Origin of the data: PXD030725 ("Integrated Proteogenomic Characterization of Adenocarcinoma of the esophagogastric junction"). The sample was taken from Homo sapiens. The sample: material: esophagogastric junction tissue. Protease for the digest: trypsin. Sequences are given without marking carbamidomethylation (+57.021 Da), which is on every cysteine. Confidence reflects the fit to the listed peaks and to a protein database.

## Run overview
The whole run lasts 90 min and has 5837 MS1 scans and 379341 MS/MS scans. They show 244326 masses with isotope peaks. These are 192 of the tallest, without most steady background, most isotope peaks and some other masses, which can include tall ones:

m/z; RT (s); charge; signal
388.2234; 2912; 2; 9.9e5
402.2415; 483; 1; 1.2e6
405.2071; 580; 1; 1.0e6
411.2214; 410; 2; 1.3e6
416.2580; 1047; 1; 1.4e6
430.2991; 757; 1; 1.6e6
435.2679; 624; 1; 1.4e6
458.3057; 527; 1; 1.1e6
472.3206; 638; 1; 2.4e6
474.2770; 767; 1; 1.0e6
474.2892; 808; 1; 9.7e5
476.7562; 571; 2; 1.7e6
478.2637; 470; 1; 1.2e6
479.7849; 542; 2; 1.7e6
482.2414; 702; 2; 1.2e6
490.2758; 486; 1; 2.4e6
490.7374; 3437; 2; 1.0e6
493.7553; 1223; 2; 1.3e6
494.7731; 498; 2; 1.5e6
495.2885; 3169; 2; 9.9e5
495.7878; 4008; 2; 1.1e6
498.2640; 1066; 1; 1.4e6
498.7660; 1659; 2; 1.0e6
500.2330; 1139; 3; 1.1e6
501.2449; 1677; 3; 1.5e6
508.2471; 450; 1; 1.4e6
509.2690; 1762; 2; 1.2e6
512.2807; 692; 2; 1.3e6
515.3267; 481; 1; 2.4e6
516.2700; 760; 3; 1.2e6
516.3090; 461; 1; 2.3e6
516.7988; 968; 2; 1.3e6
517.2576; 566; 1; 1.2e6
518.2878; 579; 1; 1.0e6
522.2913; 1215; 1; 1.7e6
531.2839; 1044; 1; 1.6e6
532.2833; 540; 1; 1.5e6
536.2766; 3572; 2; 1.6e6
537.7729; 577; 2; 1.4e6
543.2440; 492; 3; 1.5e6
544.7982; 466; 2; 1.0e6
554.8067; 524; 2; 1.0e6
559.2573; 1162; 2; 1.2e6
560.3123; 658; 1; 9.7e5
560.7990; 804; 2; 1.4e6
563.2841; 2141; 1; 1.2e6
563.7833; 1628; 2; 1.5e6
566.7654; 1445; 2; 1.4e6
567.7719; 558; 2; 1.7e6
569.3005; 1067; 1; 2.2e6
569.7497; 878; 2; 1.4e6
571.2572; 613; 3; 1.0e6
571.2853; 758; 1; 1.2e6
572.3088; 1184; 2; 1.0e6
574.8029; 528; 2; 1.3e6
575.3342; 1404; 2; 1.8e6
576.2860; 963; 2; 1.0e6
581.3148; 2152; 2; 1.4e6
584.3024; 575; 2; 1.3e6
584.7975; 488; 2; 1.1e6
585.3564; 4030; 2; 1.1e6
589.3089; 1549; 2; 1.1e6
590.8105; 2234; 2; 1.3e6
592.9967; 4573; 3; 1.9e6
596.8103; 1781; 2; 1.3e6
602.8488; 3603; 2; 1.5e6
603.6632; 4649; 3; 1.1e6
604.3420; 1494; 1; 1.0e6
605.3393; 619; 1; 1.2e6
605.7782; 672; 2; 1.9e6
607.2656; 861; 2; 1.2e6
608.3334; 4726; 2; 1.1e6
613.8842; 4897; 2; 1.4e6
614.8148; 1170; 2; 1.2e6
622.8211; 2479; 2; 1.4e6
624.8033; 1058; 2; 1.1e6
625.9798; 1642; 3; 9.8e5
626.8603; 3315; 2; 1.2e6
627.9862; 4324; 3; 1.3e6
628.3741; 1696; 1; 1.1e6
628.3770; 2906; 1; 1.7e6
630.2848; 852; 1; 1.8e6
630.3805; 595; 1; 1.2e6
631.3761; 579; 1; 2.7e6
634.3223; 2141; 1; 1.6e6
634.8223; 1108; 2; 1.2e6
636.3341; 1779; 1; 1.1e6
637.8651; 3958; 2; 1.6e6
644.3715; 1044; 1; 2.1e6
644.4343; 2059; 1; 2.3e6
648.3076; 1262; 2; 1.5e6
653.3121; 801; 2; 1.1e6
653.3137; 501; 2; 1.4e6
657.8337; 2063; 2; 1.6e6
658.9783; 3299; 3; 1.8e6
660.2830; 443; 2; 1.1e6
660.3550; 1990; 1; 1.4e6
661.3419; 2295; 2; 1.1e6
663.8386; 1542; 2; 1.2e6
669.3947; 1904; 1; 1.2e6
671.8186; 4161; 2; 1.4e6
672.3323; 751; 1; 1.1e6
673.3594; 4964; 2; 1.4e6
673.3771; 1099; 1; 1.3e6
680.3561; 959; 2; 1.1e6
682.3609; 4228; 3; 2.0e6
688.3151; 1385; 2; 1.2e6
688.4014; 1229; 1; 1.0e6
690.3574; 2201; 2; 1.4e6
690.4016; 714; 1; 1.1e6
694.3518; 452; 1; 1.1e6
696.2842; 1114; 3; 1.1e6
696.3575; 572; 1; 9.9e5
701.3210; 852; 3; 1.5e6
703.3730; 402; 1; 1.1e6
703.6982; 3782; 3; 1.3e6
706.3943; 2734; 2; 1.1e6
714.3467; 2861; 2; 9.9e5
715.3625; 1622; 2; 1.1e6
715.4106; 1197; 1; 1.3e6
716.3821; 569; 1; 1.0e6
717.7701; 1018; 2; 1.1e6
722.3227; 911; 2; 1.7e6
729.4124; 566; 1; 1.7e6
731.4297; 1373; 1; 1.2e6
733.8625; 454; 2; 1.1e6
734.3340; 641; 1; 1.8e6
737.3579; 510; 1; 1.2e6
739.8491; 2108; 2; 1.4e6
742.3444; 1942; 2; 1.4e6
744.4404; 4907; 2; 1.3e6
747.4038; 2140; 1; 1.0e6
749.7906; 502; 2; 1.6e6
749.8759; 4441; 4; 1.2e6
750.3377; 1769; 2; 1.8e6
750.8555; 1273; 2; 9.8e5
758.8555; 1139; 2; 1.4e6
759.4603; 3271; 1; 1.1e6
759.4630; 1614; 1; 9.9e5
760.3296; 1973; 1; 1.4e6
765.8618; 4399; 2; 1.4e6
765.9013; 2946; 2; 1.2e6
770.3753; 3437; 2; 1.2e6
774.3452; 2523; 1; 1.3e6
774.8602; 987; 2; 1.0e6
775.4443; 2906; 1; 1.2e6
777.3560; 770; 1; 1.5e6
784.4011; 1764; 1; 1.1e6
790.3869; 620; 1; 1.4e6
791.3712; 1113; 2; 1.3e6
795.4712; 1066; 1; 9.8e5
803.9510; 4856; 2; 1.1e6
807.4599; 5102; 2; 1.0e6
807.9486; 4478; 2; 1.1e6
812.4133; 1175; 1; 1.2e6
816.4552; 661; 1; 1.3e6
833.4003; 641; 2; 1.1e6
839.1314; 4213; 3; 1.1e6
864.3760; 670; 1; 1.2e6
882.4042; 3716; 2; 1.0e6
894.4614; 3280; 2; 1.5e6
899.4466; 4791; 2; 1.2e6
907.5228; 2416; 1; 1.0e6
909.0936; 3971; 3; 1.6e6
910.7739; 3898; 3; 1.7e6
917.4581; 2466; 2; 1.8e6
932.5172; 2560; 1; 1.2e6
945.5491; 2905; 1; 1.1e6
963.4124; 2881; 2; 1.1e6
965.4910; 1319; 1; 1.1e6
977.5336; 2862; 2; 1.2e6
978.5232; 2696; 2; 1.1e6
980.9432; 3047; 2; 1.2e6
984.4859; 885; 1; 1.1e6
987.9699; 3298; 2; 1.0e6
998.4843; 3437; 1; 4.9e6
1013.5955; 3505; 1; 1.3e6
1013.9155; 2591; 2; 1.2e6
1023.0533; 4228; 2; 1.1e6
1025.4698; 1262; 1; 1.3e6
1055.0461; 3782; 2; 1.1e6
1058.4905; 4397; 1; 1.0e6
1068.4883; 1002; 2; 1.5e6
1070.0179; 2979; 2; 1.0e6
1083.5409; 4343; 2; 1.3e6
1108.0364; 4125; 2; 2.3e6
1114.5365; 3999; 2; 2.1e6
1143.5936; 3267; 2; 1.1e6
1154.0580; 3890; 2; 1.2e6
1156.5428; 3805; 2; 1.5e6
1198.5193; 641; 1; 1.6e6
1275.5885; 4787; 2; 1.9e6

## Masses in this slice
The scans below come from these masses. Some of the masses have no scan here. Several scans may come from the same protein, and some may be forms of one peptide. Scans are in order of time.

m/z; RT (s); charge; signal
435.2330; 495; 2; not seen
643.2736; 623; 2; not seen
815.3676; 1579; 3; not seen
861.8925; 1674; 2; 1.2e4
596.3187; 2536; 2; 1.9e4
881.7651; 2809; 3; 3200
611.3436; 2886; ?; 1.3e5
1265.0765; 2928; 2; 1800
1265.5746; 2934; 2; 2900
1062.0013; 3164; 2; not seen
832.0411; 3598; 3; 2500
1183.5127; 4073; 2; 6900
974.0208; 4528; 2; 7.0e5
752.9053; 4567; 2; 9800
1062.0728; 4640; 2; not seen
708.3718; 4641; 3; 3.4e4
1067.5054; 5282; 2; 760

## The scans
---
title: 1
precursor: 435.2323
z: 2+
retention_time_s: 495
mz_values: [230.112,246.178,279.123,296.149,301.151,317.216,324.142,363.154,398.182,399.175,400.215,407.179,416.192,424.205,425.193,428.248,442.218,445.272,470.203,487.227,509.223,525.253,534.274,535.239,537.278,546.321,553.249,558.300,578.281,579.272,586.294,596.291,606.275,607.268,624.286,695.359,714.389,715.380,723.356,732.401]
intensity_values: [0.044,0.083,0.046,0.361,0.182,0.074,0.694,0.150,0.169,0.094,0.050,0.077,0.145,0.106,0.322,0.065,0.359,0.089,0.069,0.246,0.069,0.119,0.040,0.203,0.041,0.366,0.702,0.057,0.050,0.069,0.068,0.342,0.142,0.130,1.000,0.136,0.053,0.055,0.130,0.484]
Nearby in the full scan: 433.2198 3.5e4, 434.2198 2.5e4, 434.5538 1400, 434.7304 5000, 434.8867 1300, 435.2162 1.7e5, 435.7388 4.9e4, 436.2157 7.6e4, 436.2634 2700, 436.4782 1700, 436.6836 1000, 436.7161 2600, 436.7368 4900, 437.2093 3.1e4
Peak assignments: nothing assigned
Rank 1: none found

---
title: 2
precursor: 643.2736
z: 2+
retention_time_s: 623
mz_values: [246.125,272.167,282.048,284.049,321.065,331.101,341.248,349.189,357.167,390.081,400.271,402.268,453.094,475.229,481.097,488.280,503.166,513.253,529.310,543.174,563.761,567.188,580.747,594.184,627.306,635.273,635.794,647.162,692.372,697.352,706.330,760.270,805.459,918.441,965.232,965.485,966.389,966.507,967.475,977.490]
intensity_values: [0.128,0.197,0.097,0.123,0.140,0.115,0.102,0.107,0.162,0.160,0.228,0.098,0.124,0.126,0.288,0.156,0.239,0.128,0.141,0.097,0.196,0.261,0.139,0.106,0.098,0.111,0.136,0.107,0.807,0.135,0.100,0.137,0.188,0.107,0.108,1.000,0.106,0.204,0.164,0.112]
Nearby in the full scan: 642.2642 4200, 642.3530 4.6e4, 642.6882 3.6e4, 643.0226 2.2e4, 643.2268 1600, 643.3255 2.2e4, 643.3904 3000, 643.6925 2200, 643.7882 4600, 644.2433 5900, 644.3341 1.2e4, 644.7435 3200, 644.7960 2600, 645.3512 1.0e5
Peak assignments: y2 (272.167) | y3 (400.271) | y4 (529.310) | y5 (692.372) | y6 (805.459) | y7 (965.485) | b2 (321.065) | b3 (481.097) | b4 (594.184)
Rank 1: CCCIYEKPR (prob. 0.99)
From: E3 ubiquitin-protein ligase PPP1R11 (PPP1R11, O60927)

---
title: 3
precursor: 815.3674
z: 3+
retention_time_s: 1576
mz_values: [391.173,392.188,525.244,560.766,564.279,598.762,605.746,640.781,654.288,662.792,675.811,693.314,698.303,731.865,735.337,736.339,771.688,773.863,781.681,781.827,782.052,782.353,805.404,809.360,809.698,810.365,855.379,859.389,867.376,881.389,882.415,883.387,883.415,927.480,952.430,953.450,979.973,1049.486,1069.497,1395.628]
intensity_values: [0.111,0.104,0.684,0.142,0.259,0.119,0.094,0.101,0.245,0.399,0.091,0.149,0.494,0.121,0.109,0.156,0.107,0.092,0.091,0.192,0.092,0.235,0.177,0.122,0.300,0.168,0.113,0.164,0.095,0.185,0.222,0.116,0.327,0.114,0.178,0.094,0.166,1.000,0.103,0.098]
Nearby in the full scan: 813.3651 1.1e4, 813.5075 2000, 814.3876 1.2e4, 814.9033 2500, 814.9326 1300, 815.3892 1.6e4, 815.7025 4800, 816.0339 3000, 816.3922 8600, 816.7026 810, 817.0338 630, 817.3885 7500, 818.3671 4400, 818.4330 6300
Peak assignments: y5 (564.279) | y6 (693.314) | y8 (881.389) | y9 (952.430) | y10 (1049.486) | y10++ (525.244) | y11++ (560.766) | y13++ (675.811) | y16++ (855.379) | b7 (735.337) | b8 (882.415) | b12++ (662.792) | b13 (1395.628) | b13++ (698.303) | b15++ (782.353) | b12-NH3++ (654.288) | b17-H2O++ (867.376) | parent-H2O+++ (809.360) | parent-NH3+++ (809.698)
Rank 1: EHVPSGQFPDTEAPATSETSNSR (prob. 0.90)
From: Starch-binding domain-containing protein 1 (STBD1, O95210)

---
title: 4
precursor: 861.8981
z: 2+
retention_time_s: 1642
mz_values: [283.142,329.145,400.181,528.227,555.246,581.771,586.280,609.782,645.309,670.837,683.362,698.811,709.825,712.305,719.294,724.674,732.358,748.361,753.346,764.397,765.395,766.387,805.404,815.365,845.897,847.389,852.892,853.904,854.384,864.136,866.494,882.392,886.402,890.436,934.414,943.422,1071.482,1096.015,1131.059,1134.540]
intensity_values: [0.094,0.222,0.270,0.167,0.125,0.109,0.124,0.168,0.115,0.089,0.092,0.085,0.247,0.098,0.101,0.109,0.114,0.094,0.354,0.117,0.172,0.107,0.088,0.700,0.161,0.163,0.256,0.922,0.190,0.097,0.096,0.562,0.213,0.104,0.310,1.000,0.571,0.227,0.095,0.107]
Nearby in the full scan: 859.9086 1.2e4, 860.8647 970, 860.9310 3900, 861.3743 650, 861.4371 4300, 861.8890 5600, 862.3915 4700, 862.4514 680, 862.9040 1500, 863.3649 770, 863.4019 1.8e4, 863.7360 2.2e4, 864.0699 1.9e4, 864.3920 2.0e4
Peak assignments: y6 (732.358) | y7 (847.389) | y8 (934.414) | y10 (1134.540) | b11++ (609.782) | parent-H2O++ (852.892)
Rank 1: AKEEMSLSDLNSQDR (prob. 0.90)
From: Starch-binding domain-containing protein 1 (STBD1, O95210)

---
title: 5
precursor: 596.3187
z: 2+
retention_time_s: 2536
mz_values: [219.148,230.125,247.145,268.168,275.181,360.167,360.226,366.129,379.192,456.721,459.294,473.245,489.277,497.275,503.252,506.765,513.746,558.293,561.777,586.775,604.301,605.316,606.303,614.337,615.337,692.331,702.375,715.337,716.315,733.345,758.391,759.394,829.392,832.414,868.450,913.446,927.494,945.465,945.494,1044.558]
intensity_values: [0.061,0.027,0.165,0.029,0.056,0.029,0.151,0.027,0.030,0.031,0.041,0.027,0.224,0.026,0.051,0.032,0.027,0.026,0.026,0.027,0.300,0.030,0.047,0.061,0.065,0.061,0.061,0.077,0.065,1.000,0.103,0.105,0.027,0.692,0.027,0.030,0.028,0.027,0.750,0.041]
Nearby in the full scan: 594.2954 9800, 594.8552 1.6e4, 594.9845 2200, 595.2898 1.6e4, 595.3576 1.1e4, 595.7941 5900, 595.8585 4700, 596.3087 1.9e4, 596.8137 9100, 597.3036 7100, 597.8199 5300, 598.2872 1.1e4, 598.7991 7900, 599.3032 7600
Peak assignments: y5 (489.277) | y6 (604.301) | y7 (733.345) | y8 (832.414) | y9 (945.494) | y9++ (473.245) | y10 (1044.558) | b2 (247.145) | b3 (360.226) | b4 (459.294) | y7-H2O (715.337) | y7-NH3 (716.315) | y9-H2O (927.494) | a2 (219.148)
Rank 1: FVLVEN(+0.98)GGVTR (prob. 0.90)
From: Starch-binding domain-containing protein 1 (STBD1, O95210)

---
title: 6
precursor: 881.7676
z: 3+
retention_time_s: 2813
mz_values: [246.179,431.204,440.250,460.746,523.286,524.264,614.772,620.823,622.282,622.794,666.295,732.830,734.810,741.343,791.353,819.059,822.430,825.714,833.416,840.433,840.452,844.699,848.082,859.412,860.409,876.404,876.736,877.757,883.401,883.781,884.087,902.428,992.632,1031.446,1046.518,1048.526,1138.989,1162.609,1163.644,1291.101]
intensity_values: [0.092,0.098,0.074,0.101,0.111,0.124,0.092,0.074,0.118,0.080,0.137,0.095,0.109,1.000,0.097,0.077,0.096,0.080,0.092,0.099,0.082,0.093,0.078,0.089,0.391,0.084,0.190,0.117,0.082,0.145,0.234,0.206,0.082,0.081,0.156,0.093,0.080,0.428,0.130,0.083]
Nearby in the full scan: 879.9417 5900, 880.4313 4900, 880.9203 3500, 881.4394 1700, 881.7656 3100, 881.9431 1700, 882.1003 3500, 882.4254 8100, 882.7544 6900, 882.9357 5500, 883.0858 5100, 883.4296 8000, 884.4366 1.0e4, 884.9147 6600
Peak assignments: y8 (860.409) | y14++ (741.343) | y17++ (902.428) | b5 (440.250) | b9 (840.452) | b12 (1162.609) | y14-NH3++ (732.830) | b6-H2O (523.286) | b9-H2O (822.430) | int PPDPSQ (622.282)
Rank 1: ATLGPTPTTPPQPPDPSQPPPGPMQH (prob. 0.60)
From: E3 ubiquitin-protein ligase PPP1R11 (PPP1R11, O60927), if the peptide is right

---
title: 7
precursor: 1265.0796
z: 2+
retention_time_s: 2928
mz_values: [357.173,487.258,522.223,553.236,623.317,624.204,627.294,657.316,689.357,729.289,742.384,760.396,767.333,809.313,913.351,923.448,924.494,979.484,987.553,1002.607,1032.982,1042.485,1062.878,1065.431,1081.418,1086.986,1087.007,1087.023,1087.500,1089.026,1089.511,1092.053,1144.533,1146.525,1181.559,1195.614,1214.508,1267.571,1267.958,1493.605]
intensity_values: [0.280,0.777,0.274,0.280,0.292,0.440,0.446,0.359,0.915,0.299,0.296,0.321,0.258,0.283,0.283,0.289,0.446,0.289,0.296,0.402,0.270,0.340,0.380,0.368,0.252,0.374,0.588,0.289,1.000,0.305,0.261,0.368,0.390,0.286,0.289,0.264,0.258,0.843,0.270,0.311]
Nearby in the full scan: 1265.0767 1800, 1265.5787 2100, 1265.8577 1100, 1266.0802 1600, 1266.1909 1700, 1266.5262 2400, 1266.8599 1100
Peak assignments: y5 (487.258) | y7 (689.357) | y8 (760.396) | y9 (923.448) | y21++ (1087.007) | b3 (357.173) | b6 (729.289) | b14 (1493.605) | y8-H2O (742.384) | y21++ iso1 (1087.500)
Rank 1: DQLPDCYSTTPGGTLYATTPGGTR (prob. 0.90)
From: Eukaryotic translation initiation factor 4E-binding protein 3 (EIF4EBP3, O60516)

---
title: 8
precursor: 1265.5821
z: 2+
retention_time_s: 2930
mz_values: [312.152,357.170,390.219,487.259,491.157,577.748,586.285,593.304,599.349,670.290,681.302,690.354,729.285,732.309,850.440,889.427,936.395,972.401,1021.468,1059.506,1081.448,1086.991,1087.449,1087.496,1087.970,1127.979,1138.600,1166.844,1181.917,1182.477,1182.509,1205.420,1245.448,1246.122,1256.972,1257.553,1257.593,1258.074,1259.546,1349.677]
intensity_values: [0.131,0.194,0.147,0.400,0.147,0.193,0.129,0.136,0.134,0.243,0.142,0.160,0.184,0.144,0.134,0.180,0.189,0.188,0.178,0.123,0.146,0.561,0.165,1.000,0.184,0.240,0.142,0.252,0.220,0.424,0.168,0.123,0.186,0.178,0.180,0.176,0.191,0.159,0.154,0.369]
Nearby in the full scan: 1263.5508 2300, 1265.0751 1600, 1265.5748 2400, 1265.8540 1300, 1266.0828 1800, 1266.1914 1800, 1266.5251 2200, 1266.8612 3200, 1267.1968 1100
Peak assignments: y5 (487.259) | y21++ (1086.991) | b3 (357.170) | b6 (729.285) | y21++ iso1 (1087.496)
Rank 1: DQLPDCYSTTPGGTLYATTPGGTR at M+1 (prob. 0.25)
From: Eukaryotic translation initiation factor 4E-binding protein 3 (EIF4EBP3, O60516), if the peptide is right

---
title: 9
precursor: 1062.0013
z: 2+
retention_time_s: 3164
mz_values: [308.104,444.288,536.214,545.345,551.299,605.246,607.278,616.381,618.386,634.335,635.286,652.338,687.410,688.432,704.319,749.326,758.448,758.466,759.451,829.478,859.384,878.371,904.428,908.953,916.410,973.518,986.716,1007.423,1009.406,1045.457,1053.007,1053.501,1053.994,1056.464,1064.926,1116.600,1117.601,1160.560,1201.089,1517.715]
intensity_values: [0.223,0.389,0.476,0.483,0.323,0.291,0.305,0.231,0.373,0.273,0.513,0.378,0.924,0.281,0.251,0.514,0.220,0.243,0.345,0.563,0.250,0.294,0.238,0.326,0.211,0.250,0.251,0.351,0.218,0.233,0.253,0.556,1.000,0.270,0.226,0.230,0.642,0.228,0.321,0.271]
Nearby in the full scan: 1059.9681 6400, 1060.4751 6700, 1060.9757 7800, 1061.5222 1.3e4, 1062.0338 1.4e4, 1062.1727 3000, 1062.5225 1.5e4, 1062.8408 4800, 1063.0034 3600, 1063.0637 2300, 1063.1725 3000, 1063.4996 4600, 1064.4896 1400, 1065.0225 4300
Peak assignments: y4 (444.288) | y5 (545.345) | y6 (616.381) | y7 (687.410) | y8 (758.448) | y9 (829.478) | y12 (1116.600) | b2 (308.104) | b4 (536.214) | b5 (635.286) | b6 (749.326) | b7 (878.371) | b8 (1007.423) | parent-H2O++ (1053.007) | parent-NH3++ (1053.501) | parent-NH3++ iso1 (1053.994)
Rank 1: CFVEVNEEGTEAAAATAVVR (prob. 0.99)
From: Serpin B8 (SERPINB8, P50452)

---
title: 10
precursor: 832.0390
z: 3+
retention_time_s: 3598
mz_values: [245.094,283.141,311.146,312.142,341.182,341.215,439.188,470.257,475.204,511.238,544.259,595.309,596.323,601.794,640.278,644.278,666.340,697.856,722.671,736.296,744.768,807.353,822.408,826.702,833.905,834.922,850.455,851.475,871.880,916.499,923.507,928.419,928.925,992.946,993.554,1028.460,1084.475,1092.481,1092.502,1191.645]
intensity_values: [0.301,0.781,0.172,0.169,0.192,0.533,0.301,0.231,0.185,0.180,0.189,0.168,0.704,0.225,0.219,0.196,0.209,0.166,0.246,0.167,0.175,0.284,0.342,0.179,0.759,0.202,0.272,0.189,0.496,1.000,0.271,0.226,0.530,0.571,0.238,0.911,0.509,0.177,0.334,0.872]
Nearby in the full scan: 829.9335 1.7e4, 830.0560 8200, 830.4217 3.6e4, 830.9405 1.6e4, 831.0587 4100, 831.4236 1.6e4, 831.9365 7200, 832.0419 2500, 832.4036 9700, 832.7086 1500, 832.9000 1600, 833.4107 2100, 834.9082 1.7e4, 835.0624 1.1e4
Peak assignments: y13++ (807.353) | y14++ (871.880) | y15++ (928.419) | y16++ (992.946) | y17++ (1028.460) | y18++ (1092.502) | a2 (283.141)
Rank 1: FYQAELEELSFAEDTEECRK (prob. 0.90)
From: Serpin B8 (SERPINB8, P50452)

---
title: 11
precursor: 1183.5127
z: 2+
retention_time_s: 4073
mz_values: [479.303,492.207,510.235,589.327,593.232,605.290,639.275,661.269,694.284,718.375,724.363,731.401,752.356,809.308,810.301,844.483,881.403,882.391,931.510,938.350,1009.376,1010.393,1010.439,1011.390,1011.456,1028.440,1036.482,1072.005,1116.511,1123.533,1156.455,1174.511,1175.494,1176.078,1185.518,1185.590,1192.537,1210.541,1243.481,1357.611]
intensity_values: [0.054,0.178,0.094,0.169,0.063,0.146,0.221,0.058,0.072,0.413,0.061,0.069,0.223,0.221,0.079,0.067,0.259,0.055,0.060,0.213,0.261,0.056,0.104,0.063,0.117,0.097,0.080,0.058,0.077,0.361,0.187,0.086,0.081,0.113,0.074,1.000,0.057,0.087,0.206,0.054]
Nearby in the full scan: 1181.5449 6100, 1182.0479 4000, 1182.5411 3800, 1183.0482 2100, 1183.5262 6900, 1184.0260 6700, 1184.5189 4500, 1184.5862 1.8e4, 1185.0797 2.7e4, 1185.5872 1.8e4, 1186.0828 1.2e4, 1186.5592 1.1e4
Peak assignments: y4 (593.232) | y5 (694.284) | y6 (809.308) | y7 (938.350) | y8 (1009.376) | y9 (1156.455) | y10 (1243.481) | y17++ (1028.440) | b4 (510.235) | b5 (639.275) | b6 (752.356) | b7 (881.403) | b8 (1010.439) | b9 (1123.533) | b10 (1210.541) | b11 (1357.611) | b10-H2O (1192.537) | a6 (724.363) | parent-H2O++ (1174.511) | int YQAE (492.207)
Rank 1: FYQAELEELSFAEDTEECR (prob. 0.99)
From: Serpin B8 (SERPINB8, P50452)

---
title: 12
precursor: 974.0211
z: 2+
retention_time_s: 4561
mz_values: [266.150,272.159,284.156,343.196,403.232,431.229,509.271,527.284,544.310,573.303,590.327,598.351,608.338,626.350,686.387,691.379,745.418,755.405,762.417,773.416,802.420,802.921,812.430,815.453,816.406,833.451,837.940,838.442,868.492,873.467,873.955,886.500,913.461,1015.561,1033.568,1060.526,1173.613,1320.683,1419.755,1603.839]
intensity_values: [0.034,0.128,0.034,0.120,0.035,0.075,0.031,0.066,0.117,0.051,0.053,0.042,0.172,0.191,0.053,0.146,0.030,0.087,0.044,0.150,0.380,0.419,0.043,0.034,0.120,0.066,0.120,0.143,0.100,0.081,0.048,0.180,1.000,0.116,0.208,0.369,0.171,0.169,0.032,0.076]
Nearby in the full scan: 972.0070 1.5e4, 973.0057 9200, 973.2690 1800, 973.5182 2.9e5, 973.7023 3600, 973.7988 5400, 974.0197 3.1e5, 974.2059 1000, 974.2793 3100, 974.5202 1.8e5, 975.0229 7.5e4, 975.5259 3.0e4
Peak assignments: nothing assigned
Rank 1: unidentified

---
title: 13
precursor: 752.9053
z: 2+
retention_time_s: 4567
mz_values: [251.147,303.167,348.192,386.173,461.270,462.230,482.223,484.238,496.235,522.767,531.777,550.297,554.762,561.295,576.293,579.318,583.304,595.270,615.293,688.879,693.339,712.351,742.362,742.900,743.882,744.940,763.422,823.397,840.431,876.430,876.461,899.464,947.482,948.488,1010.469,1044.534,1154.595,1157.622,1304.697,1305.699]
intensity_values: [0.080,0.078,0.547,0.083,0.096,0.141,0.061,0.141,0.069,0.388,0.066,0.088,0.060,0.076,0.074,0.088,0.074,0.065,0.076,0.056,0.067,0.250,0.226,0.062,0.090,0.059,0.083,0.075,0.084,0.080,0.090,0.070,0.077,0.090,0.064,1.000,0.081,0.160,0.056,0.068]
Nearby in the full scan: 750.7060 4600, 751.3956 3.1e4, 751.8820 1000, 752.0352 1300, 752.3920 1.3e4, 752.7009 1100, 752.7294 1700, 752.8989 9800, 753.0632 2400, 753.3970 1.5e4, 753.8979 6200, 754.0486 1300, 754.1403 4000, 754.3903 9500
Peak assignments: y3 (462.230) | y4 (561.295) | y7 (876.461) | y8 (947.482) | y9 (1044.534) | y9++ (522.767) | y10 (1157.622) | y10++ (579.318) | y11 (1304.697) | b3 (348.192) | b4 (461.270) | b11-H2O (1154.595) | int PADTV (484.238) | int PADTVV (583.304) | y8 iso1 (948.488) | y11 iso1 (1305.699)
Rank 1: SIFLPADTVVEWK (prob. 0.99)
From: Starch-binding domain-containing protein 1 (STBD1, O95210)

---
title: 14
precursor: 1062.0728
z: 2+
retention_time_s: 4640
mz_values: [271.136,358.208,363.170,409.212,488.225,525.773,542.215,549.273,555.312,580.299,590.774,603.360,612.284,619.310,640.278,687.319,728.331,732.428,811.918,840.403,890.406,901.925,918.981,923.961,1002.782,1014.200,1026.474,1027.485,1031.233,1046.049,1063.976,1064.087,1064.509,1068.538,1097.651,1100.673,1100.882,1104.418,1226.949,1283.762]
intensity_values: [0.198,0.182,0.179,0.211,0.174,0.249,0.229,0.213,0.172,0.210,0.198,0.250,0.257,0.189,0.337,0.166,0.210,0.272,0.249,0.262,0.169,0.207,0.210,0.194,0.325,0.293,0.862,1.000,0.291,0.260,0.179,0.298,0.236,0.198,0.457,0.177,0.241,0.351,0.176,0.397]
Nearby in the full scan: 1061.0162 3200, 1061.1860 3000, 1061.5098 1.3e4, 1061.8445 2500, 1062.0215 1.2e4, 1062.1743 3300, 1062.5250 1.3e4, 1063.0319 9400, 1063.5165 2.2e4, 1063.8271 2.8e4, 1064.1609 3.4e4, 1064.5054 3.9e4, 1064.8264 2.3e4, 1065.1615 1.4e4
Peak assignments: y5 (603.360) | y10 (1097.651) | b6 (640.278) | b8 (840.403) | b9 (1026.474) | b11++ (590.774) | b4-H2O (363.170) | b17-NH3++ (923.961) | a6 (612.284) | b9 iso1 (1027.485)
Rank 1: HGVSCVSLWPGIVQTELLK (prob. 0.90)
From: Dehydrogenase/reductase SDR family member 1 (DHRS1, Q96LJ7)

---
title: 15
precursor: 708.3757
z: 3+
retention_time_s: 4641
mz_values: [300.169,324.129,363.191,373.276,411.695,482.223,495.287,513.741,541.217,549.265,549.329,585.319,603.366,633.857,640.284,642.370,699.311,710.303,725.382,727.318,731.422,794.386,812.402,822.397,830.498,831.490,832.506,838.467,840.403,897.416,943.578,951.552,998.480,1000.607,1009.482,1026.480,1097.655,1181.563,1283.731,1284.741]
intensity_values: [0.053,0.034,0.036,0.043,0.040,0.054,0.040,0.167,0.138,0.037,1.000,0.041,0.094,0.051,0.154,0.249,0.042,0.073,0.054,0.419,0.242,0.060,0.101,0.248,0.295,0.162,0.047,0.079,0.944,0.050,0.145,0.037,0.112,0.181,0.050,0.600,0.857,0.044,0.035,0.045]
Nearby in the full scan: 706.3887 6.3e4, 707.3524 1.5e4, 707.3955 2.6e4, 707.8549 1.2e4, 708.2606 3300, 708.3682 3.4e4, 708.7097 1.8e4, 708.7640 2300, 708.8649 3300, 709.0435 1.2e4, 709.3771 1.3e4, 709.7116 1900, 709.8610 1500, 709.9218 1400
The same neutral mass as scan 14, at another charge and at about the same time. Shared peaks include scan 14's b6, b8, b9, y5 and y10.
Peak assignments: y3 (373.276) | y5 (603.366) | y6 (731.422) | y7 (830.498) | y8 (943.578) | y9 (1000.607) | y10 (1097.655) | y10++ (549.329) | y11 (1283.731) | y11++ (642.370) | b5 (541.217) | b6 (640.284) | b7 (727.318) | b8 (840.403) | b9 (1026.480) | b9++ (513.741) | y11-NH3++ (633.857) | b8-H2O (822.397) | b8-H2O++ (411.695) | a8 (812.402) | a9 (998.480) | int LW (300.169) | int PGIVQ (495.287) | y11 iso1 (1284.741)
Rank 1: HGVSCVSLWPGIVQTELLK (prob. 0.99)
From: Dehydrogenase/reductase SDR family member 1 (DHRS1, Q96LJ7)

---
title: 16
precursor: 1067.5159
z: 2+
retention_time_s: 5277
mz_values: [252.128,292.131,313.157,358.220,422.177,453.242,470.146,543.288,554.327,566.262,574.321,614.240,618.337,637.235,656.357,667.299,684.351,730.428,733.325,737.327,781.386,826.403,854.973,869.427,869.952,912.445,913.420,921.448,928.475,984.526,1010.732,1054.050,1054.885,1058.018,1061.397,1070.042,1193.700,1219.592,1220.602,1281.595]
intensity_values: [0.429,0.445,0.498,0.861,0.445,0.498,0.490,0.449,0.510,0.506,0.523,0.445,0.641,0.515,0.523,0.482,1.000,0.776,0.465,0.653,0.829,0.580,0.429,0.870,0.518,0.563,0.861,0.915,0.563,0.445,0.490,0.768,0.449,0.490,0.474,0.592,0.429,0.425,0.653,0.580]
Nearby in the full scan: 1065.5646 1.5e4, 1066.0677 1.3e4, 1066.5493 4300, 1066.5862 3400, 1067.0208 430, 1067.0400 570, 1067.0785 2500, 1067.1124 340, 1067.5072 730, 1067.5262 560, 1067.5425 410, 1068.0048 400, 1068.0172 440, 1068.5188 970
Peak assignments: y3 (422.177) | y6 (737.327) | y16++ (912.445) | b5 (566.262) | b6 (667.299)
Rank 1: FYSPATIFIDEIDSICSR (prob. 0.90)
From: Katanin p60 ATPase-containing subunit A1 (KATNA1, O75449)

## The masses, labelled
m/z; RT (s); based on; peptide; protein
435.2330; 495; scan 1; unassigned; -
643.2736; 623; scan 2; CCCIYEKPR; PPP1R11
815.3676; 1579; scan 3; EHVPSGQFPDTEAPATSETSNSR; STBD1
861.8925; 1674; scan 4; AKEEMSLSDLNSQDR; STBD1
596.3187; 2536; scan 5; FVLVEN(+0.98)GGVTR; STBD1
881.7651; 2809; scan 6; ATLGPTPTTPPQPPDPSQPPPGPMQH (uncertain); PPP1R11, if the peptide is right
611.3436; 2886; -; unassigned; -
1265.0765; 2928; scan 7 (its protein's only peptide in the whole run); DQLPDCYSTTPGGTLYATTPGGTR; EIF4EBP3 (rests on one peptide)
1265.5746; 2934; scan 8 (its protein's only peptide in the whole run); DQLPDCYSTTPGGTLYATTPGGTR at M+1 (only a guess); EIF4EBP3, if the peptide is right (rests on one peptide)
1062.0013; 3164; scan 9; CFVEVNEEGTEAAAATAVVR; SERPINB8
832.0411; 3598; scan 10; FYQAELEELSFAEDTEECRK; SERPINB8
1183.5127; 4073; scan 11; FYQAELEELSFAEDTEECR; SERPINB8
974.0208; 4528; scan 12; unassigned; -
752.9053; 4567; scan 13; SIFLPADTVVEWK; STBD1
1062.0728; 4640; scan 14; HGVSCVSLWPGIVQTELLK; DHRS1
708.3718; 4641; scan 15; HGVSCVSLWPGIVQTELLK; DHRS1
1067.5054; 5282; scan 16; FYSPATIFIDEIDSICSR; KATNA1

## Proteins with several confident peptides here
- Scans 3, 4, 5 and 13: 4 peptides of Starch-binding domain-containing protein 1 (STBD1, O95210). These scans cover residues 113-135, 183-197 and 310-333 of its 358 residues.
- Scans 9, 10 and 11: 3 peptides of Serpin B8 (SERPINB8, P50452). These scans cover residues 111-130 and 317-336 of its 374 residues.